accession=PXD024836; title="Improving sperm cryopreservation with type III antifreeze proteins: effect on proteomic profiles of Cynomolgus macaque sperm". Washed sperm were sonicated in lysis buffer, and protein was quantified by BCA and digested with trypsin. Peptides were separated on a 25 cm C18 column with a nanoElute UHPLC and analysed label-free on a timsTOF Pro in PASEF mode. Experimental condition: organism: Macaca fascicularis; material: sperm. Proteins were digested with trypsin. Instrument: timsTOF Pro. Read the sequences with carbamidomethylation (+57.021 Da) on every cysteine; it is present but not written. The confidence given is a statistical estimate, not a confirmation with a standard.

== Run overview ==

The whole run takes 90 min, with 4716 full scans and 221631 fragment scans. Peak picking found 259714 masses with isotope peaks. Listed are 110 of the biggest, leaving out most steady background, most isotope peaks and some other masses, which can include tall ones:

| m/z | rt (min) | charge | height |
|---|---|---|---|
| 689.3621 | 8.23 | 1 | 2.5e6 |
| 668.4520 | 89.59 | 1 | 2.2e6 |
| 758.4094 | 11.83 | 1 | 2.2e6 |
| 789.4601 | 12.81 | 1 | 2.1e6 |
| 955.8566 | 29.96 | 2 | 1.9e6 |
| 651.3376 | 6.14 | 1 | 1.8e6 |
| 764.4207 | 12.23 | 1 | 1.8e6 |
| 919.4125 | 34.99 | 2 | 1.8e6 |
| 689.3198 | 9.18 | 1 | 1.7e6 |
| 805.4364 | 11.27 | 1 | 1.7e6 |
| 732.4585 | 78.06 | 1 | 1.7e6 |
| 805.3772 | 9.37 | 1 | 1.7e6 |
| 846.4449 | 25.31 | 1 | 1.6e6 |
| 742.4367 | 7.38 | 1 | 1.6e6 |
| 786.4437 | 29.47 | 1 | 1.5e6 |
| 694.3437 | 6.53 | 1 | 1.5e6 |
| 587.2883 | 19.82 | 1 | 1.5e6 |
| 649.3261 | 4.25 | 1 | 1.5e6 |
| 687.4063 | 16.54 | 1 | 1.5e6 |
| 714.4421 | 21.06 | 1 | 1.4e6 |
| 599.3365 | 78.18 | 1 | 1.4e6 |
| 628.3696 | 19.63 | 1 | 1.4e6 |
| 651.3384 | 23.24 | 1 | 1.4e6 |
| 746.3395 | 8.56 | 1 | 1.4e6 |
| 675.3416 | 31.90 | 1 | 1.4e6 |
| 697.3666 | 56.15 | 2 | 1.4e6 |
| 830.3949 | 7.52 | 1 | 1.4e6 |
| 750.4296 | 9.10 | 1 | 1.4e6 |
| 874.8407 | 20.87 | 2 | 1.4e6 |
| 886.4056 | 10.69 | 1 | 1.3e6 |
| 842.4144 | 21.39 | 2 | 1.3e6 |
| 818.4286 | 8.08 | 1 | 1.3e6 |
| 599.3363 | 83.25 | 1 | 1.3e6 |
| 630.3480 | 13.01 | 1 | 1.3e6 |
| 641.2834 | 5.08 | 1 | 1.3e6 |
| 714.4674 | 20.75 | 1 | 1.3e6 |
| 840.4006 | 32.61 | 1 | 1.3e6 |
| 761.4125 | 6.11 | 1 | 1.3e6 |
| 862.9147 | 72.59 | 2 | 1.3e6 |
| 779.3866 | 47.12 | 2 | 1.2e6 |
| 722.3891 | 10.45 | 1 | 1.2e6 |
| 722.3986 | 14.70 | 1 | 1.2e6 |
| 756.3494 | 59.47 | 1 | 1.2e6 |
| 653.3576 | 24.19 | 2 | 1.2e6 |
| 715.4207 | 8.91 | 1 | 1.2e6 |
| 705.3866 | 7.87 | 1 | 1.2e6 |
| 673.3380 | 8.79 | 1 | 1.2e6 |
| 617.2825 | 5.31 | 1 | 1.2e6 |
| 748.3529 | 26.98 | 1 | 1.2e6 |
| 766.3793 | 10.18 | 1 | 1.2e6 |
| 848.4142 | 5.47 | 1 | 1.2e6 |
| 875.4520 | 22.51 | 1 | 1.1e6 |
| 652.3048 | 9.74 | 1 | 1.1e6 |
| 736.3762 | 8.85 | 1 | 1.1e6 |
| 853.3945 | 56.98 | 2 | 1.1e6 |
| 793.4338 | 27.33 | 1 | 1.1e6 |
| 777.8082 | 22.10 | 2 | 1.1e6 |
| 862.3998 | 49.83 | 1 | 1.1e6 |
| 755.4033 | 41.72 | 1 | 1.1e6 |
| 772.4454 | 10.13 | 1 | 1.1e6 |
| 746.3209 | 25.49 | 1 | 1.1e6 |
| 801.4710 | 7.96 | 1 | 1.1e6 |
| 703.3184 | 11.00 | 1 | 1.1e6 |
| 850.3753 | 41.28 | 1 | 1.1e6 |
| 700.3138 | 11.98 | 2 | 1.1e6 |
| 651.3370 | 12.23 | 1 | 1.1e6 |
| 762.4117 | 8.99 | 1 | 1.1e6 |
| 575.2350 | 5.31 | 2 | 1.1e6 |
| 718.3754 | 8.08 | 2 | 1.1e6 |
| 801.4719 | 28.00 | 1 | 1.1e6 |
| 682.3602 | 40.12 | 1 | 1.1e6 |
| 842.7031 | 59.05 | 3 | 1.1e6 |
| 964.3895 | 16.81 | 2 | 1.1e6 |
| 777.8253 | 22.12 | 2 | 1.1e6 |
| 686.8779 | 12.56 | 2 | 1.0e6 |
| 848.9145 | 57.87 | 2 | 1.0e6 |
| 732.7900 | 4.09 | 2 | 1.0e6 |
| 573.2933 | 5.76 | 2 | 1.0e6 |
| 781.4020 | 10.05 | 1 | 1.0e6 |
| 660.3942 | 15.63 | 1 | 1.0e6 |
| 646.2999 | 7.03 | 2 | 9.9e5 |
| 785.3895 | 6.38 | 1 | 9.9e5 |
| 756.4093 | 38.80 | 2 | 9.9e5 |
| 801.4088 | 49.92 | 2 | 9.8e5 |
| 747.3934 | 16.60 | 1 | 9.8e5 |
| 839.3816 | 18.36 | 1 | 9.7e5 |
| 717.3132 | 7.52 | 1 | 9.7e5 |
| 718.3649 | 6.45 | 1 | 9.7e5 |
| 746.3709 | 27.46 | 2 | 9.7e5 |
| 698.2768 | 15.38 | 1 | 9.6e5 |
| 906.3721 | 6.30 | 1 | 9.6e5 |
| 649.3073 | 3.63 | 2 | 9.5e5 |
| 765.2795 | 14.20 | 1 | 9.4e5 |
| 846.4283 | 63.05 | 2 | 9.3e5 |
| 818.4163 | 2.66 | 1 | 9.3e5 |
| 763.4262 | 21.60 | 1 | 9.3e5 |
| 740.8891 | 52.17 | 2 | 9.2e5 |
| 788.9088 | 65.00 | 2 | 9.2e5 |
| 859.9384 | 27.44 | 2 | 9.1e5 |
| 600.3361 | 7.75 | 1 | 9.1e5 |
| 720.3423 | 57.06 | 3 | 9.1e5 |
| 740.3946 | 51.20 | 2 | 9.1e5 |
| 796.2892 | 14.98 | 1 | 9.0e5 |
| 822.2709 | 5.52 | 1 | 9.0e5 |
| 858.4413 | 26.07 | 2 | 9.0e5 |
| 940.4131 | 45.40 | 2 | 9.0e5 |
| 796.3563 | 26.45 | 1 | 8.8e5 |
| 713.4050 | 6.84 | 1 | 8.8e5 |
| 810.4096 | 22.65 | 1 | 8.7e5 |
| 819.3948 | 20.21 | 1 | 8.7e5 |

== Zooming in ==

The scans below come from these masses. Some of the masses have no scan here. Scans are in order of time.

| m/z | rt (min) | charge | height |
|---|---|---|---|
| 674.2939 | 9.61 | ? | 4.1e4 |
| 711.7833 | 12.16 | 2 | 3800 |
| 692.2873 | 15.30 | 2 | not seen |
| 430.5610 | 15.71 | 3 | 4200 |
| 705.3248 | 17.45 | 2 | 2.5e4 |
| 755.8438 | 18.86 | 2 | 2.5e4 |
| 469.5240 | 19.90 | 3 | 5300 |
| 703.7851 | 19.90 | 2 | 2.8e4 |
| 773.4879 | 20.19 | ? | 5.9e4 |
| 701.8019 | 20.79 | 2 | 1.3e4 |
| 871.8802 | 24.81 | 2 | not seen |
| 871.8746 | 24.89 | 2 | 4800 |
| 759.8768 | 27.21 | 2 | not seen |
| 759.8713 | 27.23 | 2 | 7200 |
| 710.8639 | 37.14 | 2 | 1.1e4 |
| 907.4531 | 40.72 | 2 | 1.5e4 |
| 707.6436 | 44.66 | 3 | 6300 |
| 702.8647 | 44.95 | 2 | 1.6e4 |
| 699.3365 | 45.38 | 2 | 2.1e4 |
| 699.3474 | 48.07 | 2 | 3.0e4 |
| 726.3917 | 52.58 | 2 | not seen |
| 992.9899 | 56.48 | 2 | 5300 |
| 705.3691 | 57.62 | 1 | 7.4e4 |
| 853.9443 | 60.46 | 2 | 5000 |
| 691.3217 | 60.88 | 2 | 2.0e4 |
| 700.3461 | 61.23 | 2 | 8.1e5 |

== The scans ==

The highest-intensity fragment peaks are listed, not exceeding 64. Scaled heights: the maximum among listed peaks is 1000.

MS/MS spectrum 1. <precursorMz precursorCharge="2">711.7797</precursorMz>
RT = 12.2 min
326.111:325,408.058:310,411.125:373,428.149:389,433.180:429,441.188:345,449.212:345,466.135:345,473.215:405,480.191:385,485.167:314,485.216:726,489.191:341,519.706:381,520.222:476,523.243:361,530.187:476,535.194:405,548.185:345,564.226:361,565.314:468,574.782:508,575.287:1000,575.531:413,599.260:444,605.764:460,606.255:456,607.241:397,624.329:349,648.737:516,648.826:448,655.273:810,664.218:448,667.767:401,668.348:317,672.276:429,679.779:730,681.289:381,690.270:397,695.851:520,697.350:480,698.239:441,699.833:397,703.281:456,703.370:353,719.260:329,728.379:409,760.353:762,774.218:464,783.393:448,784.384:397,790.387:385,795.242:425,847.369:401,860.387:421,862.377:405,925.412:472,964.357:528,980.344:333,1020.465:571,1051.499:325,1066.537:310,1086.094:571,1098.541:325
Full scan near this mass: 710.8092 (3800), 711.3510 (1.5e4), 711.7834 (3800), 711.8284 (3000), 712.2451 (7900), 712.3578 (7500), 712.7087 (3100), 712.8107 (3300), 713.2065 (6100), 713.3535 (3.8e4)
Suggested sequence: DYCHSM(+15.99)GIMHR
Chance of being right: 15%
Could also be: DYCHSMGIM(+15.99)HR [10%]
Positional isomers that this scan does not fully resolve.
Peaks accounted for (first sequence):
mz,ion
760.353,y_6
703.281,prec-NH3++
783.393,y_7-CH4SO
564.226,y_9-NH3++
980.344,b_8

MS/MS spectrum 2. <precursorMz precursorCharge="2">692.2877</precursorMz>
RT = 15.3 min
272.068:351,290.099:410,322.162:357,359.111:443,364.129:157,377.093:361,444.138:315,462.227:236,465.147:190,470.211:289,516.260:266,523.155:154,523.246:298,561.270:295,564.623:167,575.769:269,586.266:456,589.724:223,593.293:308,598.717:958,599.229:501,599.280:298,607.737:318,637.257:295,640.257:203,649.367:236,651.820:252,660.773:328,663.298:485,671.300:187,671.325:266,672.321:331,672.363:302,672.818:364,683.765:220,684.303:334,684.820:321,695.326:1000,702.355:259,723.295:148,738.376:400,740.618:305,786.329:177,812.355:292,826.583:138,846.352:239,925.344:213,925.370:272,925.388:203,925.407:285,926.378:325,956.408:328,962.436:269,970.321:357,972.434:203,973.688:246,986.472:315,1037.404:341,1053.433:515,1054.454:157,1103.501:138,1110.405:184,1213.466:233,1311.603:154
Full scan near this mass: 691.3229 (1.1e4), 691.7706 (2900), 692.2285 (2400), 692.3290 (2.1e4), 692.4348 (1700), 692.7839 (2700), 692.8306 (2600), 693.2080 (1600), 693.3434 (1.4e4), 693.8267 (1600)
Suggested sequence: VACQDDEDYLR
Chance of being right: 65%
Peaks accounted for:
mz,ion
695.326,y_5
1053.433,y_8
1213.466,y_9
925.388,y_7

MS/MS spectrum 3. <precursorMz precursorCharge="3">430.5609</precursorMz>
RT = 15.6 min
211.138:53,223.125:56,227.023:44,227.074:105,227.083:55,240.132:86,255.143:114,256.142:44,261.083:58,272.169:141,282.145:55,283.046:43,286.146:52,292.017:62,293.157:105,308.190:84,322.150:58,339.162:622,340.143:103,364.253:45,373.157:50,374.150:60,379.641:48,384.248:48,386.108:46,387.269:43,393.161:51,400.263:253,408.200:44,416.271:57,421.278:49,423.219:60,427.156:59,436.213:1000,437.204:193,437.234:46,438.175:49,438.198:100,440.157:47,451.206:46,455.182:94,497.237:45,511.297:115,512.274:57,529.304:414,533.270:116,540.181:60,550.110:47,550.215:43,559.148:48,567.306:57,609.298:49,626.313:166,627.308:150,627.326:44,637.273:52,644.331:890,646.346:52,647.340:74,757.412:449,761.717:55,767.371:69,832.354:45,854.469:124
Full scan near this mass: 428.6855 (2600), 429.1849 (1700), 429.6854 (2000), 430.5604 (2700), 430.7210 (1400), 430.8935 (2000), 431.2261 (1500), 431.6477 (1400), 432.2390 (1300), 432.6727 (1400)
Suggested sequence: QD(-18.01)LPPLDEKPR
Chance of being right: 85%
Peaks accounted for:
mz,ion
436.213,b_4
644.331,y_5
339.162,b_3
757.412,y_6
529.304,y_4
400.263,y_3
626.313,y_5-H2O
627.308,y_5-NH3
272.169,y_2
854.469,y_7
533.270,b_5
511.297,y_4-H2O
255.143,y_2-NH3
423.219,internal PPLD
512.274,y_4-NH3
646.346,b_6
421.278,internal LPPL

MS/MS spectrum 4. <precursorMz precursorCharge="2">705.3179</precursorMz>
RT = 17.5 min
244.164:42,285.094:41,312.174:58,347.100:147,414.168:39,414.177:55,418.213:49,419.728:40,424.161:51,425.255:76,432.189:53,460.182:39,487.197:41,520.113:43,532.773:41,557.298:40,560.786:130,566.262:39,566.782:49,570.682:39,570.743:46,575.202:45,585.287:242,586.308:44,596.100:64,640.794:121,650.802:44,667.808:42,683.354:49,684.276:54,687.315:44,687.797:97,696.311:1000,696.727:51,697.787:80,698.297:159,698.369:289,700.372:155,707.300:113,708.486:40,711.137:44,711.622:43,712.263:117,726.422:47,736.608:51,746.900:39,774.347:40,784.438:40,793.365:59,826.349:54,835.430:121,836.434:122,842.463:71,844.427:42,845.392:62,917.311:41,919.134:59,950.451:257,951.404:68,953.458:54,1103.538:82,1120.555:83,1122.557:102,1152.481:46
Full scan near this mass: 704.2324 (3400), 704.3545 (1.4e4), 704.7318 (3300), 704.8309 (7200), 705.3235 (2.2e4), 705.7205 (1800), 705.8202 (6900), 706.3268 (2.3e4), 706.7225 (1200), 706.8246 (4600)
Suggested sequence: ECGIDHICIHR
Chance of being right: 99%
Peaks accounted for:
mz,ion
696.311,prec-H2O++
698.369,y_5
950.451,y_7
585.287,y_4
347.100,b_3
560.786,y_9++
836.434,y_6 isotope
640.794,y_10++
835.430,y_6
712.263,b_6
1120.555,y_9
1103.538,y_9-NH3
425.255,y_3
312.174,y_2
432.189,a_4
418.213,y_6++
575.202,b_5
460.182,b_4

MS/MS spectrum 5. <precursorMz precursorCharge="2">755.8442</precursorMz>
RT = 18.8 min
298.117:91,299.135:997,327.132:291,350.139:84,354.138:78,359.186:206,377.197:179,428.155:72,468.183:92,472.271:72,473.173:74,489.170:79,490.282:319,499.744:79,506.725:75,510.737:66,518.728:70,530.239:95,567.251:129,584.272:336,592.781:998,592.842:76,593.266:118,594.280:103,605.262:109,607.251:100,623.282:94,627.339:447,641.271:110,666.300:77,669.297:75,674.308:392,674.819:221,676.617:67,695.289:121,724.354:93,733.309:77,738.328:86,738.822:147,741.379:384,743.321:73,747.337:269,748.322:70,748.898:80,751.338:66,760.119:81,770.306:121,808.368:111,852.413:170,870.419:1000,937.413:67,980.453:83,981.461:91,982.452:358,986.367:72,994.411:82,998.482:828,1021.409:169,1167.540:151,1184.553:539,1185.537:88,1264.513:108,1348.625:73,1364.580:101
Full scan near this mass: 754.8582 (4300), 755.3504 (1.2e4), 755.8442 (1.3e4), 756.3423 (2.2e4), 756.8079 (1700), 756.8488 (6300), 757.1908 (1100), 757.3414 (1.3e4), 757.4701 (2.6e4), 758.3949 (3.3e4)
Suggested sequence: YYWQENHLETK
Chance of being right: 99%
Peaks accounted for:
mz,ion
870.419,y_7
592.781,y_9++
299.135,a_2
998.482,y_8
1184.553,y_9
627.339,y_5
674.308,y_10++
741.379,y_6
584.272,y_9-NH3++
490.282,y_4
327.132,b_2
747.337,prec-NH3++
359.186,y_3-H2O
377.197,y_3
852.413,y_7-H2O
1021.409,b_7
1167.540,y_9-NH3
770.306,b_5
641.271,b_4
1364.580,b_10
724.354,y_6-NH3
981.461,y_8-NH3
980.453,y_8-H2O
499.744,y_8++
472.271,y_4-H2O

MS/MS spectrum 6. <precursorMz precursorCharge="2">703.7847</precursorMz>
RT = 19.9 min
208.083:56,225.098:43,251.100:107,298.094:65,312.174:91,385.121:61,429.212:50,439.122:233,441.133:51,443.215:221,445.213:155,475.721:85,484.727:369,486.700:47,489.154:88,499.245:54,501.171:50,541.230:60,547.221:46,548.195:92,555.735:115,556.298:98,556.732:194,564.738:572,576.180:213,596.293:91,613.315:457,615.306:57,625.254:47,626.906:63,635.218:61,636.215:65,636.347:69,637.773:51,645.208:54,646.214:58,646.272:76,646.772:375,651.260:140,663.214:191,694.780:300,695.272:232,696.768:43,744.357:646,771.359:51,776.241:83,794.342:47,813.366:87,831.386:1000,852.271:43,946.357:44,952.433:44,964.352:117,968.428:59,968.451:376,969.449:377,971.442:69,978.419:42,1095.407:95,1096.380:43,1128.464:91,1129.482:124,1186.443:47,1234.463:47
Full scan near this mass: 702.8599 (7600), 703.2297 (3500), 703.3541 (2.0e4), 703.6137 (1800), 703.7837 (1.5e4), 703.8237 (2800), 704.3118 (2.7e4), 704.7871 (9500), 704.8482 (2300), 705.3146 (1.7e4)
Suggested sequence: DYCHSMGIMHR
Chance of being right: 99%
Peaks accounted for:
mz,ion
831.386,y_7
744.357,y_6
564.738,y_9++
613.315,y_5
969.449,y_8 isotope
968.451,y_8
484.727,y_8++
694.780,prec-H2O++
439.122,b_3
695.272,prec-NH3++
443.215,y_3
576.180,b_4
663.214,b_5
964.352,b_8
555.735,y_9-H2O++
251.100,a_2
556.298,y_4
1095.407,b_9
548.195,b_9++
312.174,y_2
596.293,y_5-NH3
1128.464,y_9
813.366,y_7-H2O
475.721,y_8-H2O++
776.241,b_6-H2O
646.272,y_10++
298.094,internal CH
385.121,internal CHS
635.218,a_5
645.208,b_5-H2O
946.357,b_8-H2O
225.098,internal HS

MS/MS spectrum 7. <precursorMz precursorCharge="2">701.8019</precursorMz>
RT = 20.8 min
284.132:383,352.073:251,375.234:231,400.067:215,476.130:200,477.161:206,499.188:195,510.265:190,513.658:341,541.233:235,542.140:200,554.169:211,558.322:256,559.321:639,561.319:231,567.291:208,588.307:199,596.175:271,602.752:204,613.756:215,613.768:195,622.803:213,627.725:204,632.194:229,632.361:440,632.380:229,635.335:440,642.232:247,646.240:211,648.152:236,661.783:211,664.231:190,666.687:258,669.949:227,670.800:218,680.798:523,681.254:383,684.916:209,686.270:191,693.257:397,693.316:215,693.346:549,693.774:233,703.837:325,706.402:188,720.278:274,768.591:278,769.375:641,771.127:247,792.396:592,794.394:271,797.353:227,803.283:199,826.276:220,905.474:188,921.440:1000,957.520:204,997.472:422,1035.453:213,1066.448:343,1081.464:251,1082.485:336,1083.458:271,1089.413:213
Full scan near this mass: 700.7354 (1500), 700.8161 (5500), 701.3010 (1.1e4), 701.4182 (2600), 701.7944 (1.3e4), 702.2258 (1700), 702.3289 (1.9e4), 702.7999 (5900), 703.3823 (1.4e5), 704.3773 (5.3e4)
Suggested sequence: GTYCECSLGLSR
Chance of being right: 80%
Peaks accounted for:
mz,ion
921.440,y_8
792.396,y_7
1081.464,y_9
541.233,y_9++
375.234,y_3
632.380,y_6
613.768,y_10-H2O++

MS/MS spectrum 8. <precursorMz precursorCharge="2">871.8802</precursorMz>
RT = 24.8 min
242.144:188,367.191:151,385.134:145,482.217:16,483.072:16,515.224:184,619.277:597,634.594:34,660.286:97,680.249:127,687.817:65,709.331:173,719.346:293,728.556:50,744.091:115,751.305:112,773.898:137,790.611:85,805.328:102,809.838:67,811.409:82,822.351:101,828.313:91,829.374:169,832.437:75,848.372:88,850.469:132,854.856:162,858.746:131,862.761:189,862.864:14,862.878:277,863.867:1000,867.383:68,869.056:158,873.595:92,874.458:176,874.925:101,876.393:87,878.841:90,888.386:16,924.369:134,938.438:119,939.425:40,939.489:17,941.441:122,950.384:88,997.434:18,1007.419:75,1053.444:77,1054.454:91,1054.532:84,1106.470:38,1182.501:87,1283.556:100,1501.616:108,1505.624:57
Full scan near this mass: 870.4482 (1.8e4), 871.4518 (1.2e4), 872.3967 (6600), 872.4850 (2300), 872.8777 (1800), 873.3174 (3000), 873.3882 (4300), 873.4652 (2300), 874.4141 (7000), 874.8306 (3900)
Suggested sequence: QLSMTEDGYVHYGDK
Chance of being right: 99%
Peaks accounted for:
mz,ion
619.277,y_5
862.878,prec-H2O++
242.144,b_2
938.438,y_8
751.305,y_13++
1501.616,y_13
805.328,b_7
1283.556,y_11
1054.454,y_9 isotope
1182.501,y_10
1053.444,y_9
1007.419,b_9-H2O
1106.470,b_10-H2O
482.217,y_4

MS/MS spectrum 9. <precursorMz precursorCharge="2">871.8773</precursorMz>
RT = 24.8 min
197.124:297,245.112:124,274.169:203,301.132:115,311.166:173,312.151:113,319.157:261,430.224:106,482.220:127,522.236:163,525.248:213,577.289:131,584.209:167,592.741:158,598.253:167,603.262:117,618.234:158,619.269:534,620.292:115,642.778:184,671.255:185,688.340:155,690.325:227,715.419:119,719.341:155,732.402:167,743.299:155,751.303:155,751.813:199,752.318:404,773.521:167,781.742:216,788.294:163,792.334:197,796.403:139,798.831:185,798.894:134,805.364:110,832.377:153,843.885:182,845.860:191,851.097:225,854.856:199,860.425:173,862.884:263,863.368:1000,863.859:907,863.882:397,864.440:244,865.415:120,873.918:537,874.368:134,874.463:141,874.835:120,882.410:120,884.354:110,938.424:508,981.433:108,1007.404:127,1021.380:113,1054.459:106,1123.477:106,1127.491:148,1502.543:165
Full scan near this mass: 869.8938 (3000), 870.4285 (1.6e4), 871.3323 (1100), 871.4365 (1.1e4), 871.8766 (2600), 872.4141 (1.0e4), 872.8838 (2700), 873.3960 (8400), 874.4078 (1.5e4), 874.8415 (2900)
Same precursor as scan 8 and at about the same time. The peaks in common include scan 8's y_4, y_5, y_8 and y_13++.
Suggested sequence: QLSMTEDGYVHYGDK
Chance of being right: 85%
Peaks accounted for:
mz,ion
863.368,prec-NH3++
619.269,y_5
938.424,y_8
862.884,prec-H2O++
319.157,y_3
798.831,b_14++
311.166,b_3-H2O
788.294,b_7-NH3
751.303,y_13++
482.220,y_4
1007.404,b_9-H2O
245.112,y_2-NH3
312.151,b_3-NH3

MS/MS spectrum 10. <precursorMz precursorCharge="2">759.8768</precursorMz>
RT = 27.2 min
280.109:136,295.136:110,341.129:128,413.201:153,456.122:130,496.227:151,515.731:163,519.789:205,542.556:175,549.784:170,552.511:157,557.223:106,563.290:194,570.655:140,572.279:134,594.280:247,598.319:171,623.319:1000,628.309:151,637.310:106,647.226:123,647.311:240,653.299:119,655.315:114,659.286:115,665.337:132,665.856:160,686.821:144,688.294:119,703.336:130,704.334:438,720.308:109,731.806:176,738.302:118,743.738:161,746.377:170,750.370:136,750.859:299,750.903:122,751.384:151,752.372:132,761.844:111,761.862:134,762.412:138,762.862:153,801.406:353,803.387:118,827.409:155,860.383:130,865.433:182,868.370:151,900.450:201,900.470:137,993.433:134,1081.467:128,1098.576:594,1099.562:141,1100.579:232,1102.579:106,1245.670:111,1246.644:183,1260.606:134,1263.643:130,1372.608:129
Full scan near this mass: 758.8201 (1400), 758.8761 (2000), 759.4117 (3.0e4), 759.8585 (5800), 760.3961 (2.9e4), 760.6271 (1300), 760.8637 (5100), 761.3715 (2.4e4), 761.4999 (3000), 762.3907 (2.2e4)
Suggested sequence: LCFPTVHTETVSK
Chance of being right: 98%
Peaks accounted for:
mz,ion
623.319,y_11++
1098.576,y_10
801.406,y_7
750.859,prec-H2O++
647.311,y_6-NH3
563.290,y_5
549.784,y_10++
751.384,prec-NH3++
686.821,b_12++
900.470,y_8
703.336,y_12++
1245.670,y_11

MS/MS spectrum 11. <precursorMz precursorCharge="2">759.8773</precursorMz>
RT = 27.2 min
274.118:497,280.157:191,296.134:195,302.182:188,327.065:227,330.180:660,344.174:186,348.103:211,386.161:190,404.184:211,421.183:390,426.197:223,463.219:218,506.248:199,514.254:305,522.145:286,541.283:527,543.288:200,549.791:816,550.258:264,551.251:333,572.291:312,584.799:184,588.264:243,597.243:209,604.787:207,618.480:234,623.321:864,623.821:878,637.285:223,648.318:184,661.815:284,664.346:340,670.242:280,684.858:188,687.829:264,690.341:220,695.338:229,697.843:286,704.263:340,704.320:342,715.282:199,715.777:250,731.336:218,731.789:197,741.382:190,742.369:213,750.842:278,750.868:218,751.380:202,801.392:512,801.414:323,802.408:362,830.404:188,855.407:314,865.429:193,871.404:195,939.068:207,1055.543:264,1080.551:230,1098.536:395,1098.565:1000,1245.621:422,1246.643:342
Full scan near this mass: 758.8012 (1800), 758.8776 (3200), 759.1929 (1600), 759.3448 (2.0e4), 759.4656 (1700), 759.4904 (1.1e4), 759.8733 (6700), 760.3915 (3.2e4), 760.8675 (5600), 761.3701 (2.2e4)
The same precursor as scan 10 and at about the same time. The peaks in common include that scan's y_7, y_10, y_10++ and y_11++.
Suggested sequence: LCFPTVHTETVSK
Chance of being right: 90%
Peaks accounted for:
mz,ion
1098.565,y_10
623.821,y_11++ isotope
623.321,y_11++
549.791,y_10++
541.283,y_10-NH3++
274.118,b_2
1245.621,y_11
421.183,b_3
664.346,y_6
801.414,y_7
855.407,b_7
1080.551,y_10-H2O
750.868,prec-H2O++
751.380,prec-NH3++

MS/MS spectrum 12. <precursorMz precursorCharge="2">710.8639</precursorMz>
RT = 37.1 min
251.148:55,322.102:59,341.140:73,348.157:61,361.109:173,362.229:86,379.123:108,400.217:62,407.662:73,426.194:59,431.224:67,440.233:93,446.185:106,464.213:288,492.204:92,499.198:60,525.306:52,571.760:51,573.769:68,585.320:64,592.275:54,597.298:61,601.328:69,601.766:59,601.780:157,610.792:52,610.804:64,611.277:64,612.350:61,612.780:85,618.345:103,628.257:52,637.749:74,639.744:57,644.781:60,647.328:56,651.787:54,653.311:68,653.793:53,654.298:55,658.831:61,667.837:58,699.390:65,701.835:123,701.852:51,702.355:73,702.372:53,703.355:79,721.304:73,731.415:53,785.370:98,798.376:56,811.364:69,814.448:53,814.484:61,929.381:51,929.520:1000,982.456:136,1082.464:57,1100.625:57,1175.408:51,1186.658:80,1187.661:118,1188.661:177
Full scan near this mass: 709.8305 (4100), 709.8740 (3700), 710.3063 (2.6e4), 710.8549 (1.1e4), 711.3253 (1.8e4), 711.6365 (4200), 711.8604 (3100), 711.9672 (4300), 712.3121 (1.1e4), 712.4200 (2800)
Suggested sequence: SM(+15.99)SGLPTLQETLK
Chance of being right: 99%
Peaks accounted for:
mz,ion
929.520,y_8
464.213,a_5
361.109,b_4-H2O
379.123,b_4
618.345,y_5
785.370,b_8-H2O
492.204,b_5
1186.658,y_11
702.355,prec-NH3++
601.328,y_5-NH3
585.320,y_11-NH3++
658.831,y_12-NH3++
322.102,b_3
731.415,y_6
814.448,y_7-H2O
701.852,prec-H2O++

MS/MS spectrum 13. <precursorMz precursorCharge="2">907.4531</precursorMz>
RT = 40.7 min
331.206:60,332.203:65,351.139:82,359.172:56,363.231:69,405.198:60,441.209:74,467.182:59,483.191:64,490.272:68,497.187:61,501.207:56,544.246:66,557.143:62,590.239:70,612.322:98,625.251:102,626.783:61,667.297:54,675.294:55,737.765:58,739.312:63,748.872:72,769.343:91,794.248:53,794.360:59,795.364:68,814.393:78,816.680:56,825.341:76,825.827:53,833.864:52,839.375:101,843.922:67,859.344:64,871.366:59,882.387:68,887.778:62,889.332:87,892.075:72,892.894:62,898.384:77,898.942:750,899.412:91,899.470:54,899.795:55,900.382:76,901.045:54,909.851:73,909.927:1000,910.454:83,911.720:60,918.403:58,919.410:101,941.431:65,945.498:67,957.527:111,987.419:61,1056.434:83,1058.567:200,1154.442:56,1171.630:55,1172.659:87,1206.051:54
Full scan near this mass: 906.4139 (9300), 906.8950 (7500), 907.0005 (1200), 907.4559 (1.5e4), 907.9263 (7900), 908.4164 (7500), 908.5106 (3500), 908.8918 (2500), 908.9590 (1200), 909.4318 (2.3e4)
Suggested sequence: QEQEQITGFHTLAGVR
Chance of being right: 60%
Peaks accounted for:
mz,ion
898.942,prec-NH3++
1058.567,y_10
957.527,y_9
625.251,b_5-H2O
839.375,b_7-H2O
739.312,b_6-NH3
331.206,y_3

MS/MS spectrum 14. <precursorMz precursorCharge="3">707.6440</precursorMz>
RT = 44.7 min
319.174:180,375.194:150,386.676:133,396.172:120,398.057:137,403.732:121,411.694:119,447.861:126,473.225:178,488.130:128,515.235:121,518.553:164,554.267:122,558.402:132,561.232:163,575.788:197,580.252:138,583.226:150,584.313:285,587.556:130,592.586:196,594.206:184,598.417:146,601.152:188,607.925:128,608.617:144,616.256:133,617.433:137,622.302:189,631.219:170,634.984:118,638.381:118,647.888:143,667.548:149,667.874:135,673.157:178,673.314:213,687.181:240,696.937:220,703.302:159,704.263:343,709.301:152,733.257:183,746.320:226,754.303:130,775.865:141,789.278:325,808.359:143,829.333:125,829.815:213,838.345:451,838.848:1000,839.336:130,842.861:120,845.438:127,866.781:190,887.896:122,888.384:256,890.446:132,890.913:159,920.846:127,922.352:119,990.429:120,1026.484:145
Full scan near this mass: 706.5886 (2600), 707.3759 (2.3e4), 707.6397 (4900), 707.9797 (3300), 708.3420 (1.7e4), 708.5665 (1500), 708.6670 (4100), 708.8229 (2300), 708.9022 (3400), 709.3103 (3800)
Suggested sequence: AAGFVPDDCPFGPVEDYHK
Chance of being right: 60%
Peaks accounted for:
mz,ion
838.345,y_14++
887.896,y_15++

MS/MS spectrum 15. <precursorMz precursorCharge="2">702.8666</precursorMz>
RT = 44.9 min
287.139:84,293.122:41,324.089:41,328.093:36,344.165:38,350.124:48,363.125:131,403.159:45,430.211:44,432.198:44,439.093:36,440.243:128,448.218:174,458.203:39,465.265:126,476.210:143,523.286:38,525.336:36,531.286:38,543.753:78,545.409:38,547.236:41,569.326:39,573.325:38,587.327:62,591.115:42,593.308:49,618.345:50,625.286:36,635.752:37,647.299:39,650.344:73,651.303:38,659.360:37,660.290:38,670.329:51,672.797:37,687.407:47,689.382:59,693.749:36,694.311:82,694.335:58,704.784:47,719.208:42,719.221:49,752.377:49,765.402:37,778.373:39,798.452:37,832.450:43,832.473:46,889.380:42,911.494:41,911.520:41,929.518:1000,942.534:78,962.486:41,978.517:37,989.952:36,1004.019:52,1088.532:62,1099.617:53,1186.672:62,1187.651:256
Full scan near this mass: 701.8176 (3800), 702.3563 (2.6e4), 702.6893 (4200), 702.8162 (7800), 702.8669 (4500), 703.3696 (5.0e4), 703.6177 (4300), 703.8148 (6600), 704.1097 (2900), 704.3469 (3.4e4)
Relative to scan 12, the neutral mass is about 15.99 Da lighter. The peaks in common include that scan's y_5, y_8 and y_11. Moved by the same mass: that scan's b_4 to 363.125, b_5 to 476.210.
Suggested sequence: SMSGLPTLQETLK
Chance of being right: 99%
Peaks accounted for:
mz,ion
929.518,y_8
448.218,a_5
476.210,b_5
363.125,b_4
465.265,y_8++
650.344,y_12-H2O++
1186.672,y_11
1099.617,y_10
618.345,y_5
832.473,y_7
911.520,y_8-H2O
458.203,b_5-H2O
659.360,y_12++

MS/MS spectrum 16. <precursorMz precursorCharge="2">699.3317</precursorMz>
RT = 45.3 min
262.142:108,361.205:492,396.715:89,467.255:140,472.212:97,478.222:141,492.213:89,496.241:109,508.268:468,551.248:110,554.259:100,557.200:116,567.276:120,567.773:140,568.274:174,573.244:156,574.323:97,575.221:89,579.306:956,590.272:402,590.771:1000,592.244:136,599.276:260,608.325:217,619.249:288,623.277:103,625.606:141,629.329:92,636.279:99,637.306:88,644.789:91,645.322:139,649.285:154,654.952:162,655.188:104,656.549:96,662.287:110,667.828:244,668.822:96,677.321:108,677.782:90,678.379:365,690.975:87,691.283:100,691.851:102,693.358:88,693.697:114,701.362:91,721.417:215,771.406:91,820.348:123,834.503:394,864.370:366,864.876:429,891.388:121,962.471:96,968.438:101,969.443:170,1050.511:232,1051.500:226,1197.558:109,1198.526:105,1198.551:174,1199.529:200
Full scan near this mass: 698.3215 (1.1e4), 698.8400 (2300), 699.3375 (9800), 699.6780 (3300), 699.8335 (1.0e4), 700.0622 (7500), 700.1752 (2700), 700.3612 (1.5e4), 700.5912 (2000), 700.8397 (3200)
Suggested sequence: TVM(+15.99)E(-18.01)NFVAFVDK
Chance of being right: 80%
Could also be: T(-18.01)VM(+15.99)ENFVAFVDK [5%]
Positional isomers that this scan does not fully resolve.
Peaks accounted for (first sequence):
mz,ion
590.771,y_10-NH3++
579.306,y_5
361.205,y_3
508.268,y_4
590.272,y_10-H2O++
678.379,y_6
599.276,y_10++
1050.511,y_9
568.274,y_10-CH4SO++ 2nd isotope
573.244,b_5
567.773,y_10-CH4SO++ isotope
567.276,y_10-CH4SO++
1197.558,y_10
262.142,y_2
472.212,internal E(-18.01)NFV

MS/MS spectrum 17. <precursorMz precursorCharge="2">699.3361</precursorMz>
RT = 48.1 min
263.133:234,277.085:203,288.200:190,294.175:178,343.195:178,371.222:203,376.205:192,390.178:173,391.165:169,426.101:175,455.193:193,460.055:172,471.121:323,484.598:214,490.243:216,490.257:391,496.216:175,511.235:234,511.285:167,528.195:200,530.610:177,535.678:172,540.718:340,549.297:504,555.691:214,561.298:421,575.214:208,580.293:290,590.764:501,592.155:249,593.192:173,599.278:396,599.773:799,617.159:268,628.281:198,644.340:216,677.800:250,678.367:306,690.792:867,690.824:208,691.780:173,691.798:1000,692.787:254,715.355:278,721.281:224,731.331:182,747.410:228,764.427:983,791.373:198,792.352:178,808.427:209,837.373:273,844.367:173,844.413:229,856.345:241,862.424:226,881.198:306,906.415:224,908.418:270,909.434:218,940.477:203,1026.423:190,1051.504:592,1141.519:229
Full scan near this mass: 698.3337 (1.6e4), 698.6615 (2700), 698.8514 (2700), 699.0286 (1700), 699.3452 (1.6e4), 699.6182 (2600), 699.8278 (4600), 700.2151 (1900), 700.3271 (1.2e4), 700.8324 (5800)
Suggested sequence: not identified

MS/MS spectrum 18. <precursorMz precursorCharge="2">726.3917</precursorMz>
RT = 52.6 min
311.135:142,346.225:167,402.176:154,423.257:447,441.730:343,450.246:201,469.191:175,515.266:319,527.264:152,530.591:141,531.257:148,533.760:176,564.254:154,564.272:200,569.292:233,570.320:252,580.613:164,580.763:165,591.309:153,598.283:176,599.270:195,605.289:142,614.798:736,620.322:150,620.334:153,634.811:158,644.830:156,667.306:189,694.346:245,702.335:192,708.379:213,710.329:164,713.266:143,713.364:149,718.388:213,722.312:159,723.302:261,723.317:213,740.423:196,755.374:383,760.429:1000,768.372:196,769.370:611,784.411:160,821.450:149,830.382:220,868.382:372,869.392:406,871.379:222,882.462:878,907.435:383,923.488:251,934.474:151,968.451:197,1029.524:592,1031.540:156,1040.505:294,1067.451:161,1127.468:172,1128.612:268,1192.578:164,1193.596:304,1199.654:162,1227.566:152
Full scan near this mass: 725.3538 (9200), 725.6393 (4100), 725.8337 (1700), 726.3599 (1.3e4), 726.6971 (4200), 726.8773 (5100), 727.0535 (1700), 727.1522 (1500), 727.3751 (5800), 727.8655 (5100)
Suggested sequence: unknown

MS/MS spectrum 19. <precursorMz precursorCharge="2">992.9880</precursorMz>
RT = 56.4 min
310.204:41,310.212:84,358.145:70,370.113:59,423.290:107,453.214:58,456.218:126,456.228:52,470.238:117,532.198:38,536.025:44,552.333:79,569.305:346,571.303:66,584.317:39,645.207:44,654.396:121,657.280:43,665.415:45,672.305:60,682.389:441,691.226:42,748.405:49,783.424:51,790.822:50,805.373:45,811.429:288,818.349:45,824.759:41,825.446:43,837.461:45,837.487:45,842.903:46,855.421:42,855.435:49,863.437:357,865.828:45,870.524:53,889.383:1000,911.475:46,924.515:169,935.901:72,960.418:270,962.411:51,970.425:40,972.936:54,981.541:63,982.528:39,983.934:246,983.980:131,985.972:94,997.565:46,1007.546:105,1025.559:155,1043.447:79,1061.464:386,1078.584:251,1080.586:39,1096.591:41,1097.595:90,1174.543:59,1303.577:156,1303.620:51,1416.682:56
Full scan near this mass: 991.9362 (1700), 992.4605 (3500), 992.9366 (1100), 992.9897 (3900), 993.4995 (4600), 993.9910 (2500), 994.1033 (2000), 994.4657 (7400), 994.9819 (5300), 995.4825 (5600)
Suggested sequence: VCPVLIELTAPDSNDDVK
Chance of being right: 90%
Peaks accounted for:
mz,ion
889.383,y_8
682.389,b_6
1061.464,y_10
863.437,y_16++
569.305,b_5
811.429,b_7
960.418,y_9
1078.584,b_10-H2O
924.515,b_8
1303.577,y_12
1025.559,b_9
983.980,prec-H2O++
654.396,a_6
470.238,internal CPVL
423.290,internal PVLI
1007.546,b_9-H2O
552.333,internal PVLIE
1043.447,y_10-H2O
1174.543,y_11
1416.682,y_13
456.228,b_4
997.565,a_9
665.415,internal PVLIEL
1096.591,b_10

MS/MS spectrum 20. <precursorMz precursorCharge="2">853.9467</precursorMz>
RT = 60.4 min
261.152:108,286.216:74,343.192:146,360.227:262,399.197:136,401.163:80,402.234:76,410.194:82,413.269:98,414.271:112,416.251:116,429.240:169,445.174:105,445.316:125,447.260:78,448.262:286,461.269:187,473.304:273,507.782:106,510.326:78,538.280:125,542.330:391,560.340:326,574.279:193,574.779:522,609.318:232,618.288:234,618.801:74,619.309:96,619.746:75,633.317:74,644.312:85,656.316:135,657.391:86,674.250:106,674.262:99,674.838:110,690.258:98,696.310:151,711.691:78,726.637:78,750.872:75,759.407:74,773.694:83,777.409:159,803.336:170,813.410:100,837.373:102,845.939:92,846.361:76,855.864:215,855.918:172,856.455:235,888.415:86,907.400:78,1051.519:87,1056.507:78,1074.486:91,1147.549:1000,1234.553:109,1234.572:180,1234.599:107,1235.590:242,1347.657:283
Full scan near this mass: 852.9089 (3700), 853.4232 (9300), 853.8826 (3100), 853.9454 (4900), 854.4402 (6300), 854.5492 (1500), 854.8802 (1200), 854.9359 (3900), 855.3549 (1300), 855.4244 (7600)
Suggested sequence: IFVLSPGTDPAADLYK
Chance of being right: 90%
Peaks accounted for:
mz,ion
1147.549,y_11
542.330,b_5-H2O
560.340,b_5
1347.657,y_13
473.304,b_4
360.227,b_3
609.318,y_5
574.279,y_11++
777.409,y_7
445.316,a_4
538.280,y_4
261.152,b_2
1234.599,y_12
657.391,b_6
759.407,y_7-H2O

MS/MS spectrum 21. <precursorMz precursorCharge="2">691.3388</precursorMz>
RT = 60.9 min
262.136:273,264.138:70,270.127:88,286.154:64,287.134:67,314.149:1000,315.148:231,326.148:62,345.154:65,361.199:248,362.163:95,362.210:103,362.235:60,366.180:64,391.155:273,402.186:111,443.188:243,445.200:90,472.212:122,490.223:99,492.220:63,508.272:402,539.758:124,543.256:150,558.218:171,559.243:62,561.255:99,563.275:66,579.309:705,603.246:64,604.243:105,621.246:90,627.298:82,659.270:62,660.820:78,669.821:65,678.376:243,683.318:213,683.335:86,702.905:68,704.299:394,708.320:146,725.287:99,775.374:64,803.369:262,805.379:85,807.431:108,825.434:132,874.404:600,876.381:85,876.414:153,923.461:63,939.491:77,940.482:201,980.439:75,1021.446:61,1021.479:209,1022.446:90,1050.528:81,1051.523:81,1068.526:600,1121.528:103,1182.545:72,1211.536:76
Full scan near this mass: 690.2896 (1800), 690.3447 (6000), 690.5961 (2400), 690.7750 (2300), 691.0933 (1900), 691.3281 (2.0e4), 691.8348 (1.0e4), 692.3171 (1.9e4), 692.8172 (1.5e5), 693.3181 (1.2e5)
Suggested sequence: T(-18.01)VMENFVAFVDK
Chance of being right: 85%
Peaks accounted for:
mz,ion
314.149,b_3
579.309,y_5
1068.526,y_9
874.404,b_8
508.272,y_4
704.299,b_6
262.136,y_2
391.155,internal ENF
803.369,b_7
361.199,y_3
443.188,b_4
678.376,y_6
1021.479,b_9
825.434,y_7
807.431,y_7-H2O
490.223,internal ENFV
1050.528,y_9-H2O
1051.523,y_9-H2O isotope
939.491,y_8
1182.545,y_10-NH3
286.154,a_3
775.374,a_7

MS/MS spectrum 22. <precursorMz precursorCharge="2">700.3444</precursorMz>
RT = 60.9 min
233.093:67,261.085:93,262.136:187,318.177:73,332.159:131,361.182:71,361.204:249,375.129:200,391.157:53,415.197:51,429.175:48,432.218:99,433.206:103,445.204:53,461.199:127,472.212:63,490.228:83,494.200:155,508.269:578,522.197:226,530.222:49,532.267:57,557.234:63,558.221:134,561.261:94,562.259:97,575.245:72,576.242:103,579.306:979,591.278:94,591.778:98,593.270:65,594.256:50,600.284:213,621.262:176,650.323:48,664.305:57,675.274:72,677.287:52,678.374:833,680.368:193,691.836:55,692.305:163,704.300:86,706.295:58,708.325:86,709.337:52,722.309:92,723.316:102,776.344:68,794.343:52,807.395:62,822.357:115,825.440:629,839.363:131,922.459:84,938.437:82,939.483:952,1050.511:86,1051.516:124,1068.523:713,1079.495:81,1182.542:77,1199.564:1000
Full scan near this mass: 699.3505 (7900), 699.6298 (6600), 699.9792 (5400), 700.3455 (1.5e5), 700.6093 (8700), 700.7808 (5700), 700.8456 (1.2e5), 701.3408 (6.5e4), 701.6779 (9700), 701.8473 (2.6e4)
Against scan 21, the neutral mass is about 18.01 Da heavier. Shared peaks include scan 21's y_2, y_3, y_4, y_5, y_6, y_7, y_8 and y_9. Shifted by that mass: that scan's b_3 to 332.159, b_4 to 461.199, b_6 to 722.309.
Suggested sequence: TVMENFVAFVDK
Chance of being right: 99%
Peaks accounted for:
mz,ion
1199.564,y_10
579.306,y_5
939.483,y_8
678.374,y_6
1068.523,y_9
825.440,y_7
508.269,y_4
361.204,y_3
522.197,internal MENF
600.284,y_10++
375.129,internal MEN
262.136,y_2
558.221,b_5-NH3
332.159,b_3
461.199,b_4
433.206,a_4
432.218,internal NFVA
591.778,y_10-H2O++ isotope
591.278,y_10-H2O++
261.085,internal ME
722.309,b_6
1050.511,y_9-H2O
704.300,b_6-H2O
922.459,y_8-NH3
1182.542,y_10-NH3
318.177,internal FVA
575.245,b_5
361.182,internal NFV
233.093,internal ME-CO
557.234,b_5-H2O
391.157,internal ENF

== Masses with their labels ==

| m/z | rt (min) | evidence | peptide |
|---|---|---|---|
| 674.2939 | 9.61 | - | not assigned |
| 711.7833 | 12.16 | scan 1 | DYCHSM(+15.99)GIMHR (only a guess) |
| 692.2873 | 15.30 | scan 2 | VACQDDEDYLR (uncertain) |
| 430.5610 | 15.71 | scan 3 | QD(-18.01)LPPLDEKPR |
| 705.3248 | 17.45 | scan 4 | ECGIDHICIHR |
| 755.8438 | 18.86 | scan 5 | YYWQENHLETK |
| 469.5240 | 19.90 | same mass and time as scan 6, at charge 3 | DYCHSMGIMHR |
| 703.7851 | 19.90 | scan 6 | DYCHSMGIMHR |
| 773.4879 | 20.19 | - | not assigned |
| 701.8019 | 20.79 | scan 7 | GTYCECSLGLSR (uncertain) |
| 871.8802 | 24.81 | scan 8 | QLSMTEDGYVHYGDK |
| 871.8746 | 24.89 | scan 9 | QLSMTEDGYVHYGDK |
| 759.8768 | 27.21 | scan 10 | LCFPTVHTETVSK |
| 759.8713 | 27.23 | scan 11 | LCFPTVHTETVSK |
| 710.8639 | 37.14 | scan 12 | SM(+15.99)SGLPTLQETLK |
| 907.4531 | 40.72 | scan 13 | QEQEQITGFHTLAGVR (uncertain) |
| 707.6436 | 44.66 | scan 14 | AAGFVPDDCPFGPVEDYHK (uncertain) |
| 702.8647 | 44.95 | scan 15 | SMSGLPTLQETLK |
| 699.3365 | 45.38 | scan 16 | TVM(+15.99)E(-18.01)NFVAFVDK (site uncertain) |
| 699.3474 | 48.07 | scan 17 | not assigned |
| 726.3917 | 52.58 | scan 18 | not assigned |
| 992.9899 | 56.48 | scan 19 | VCPVLIELTAPDSNDDVK |
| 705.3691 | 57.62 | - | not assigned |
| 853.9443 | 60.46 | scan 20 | IFVLSPGTDPAADLYK |
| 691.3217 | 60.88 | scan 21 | T(-18.01)VMENFVAFVDK |
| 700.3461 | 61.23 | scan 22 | TVMENFVAFVDK |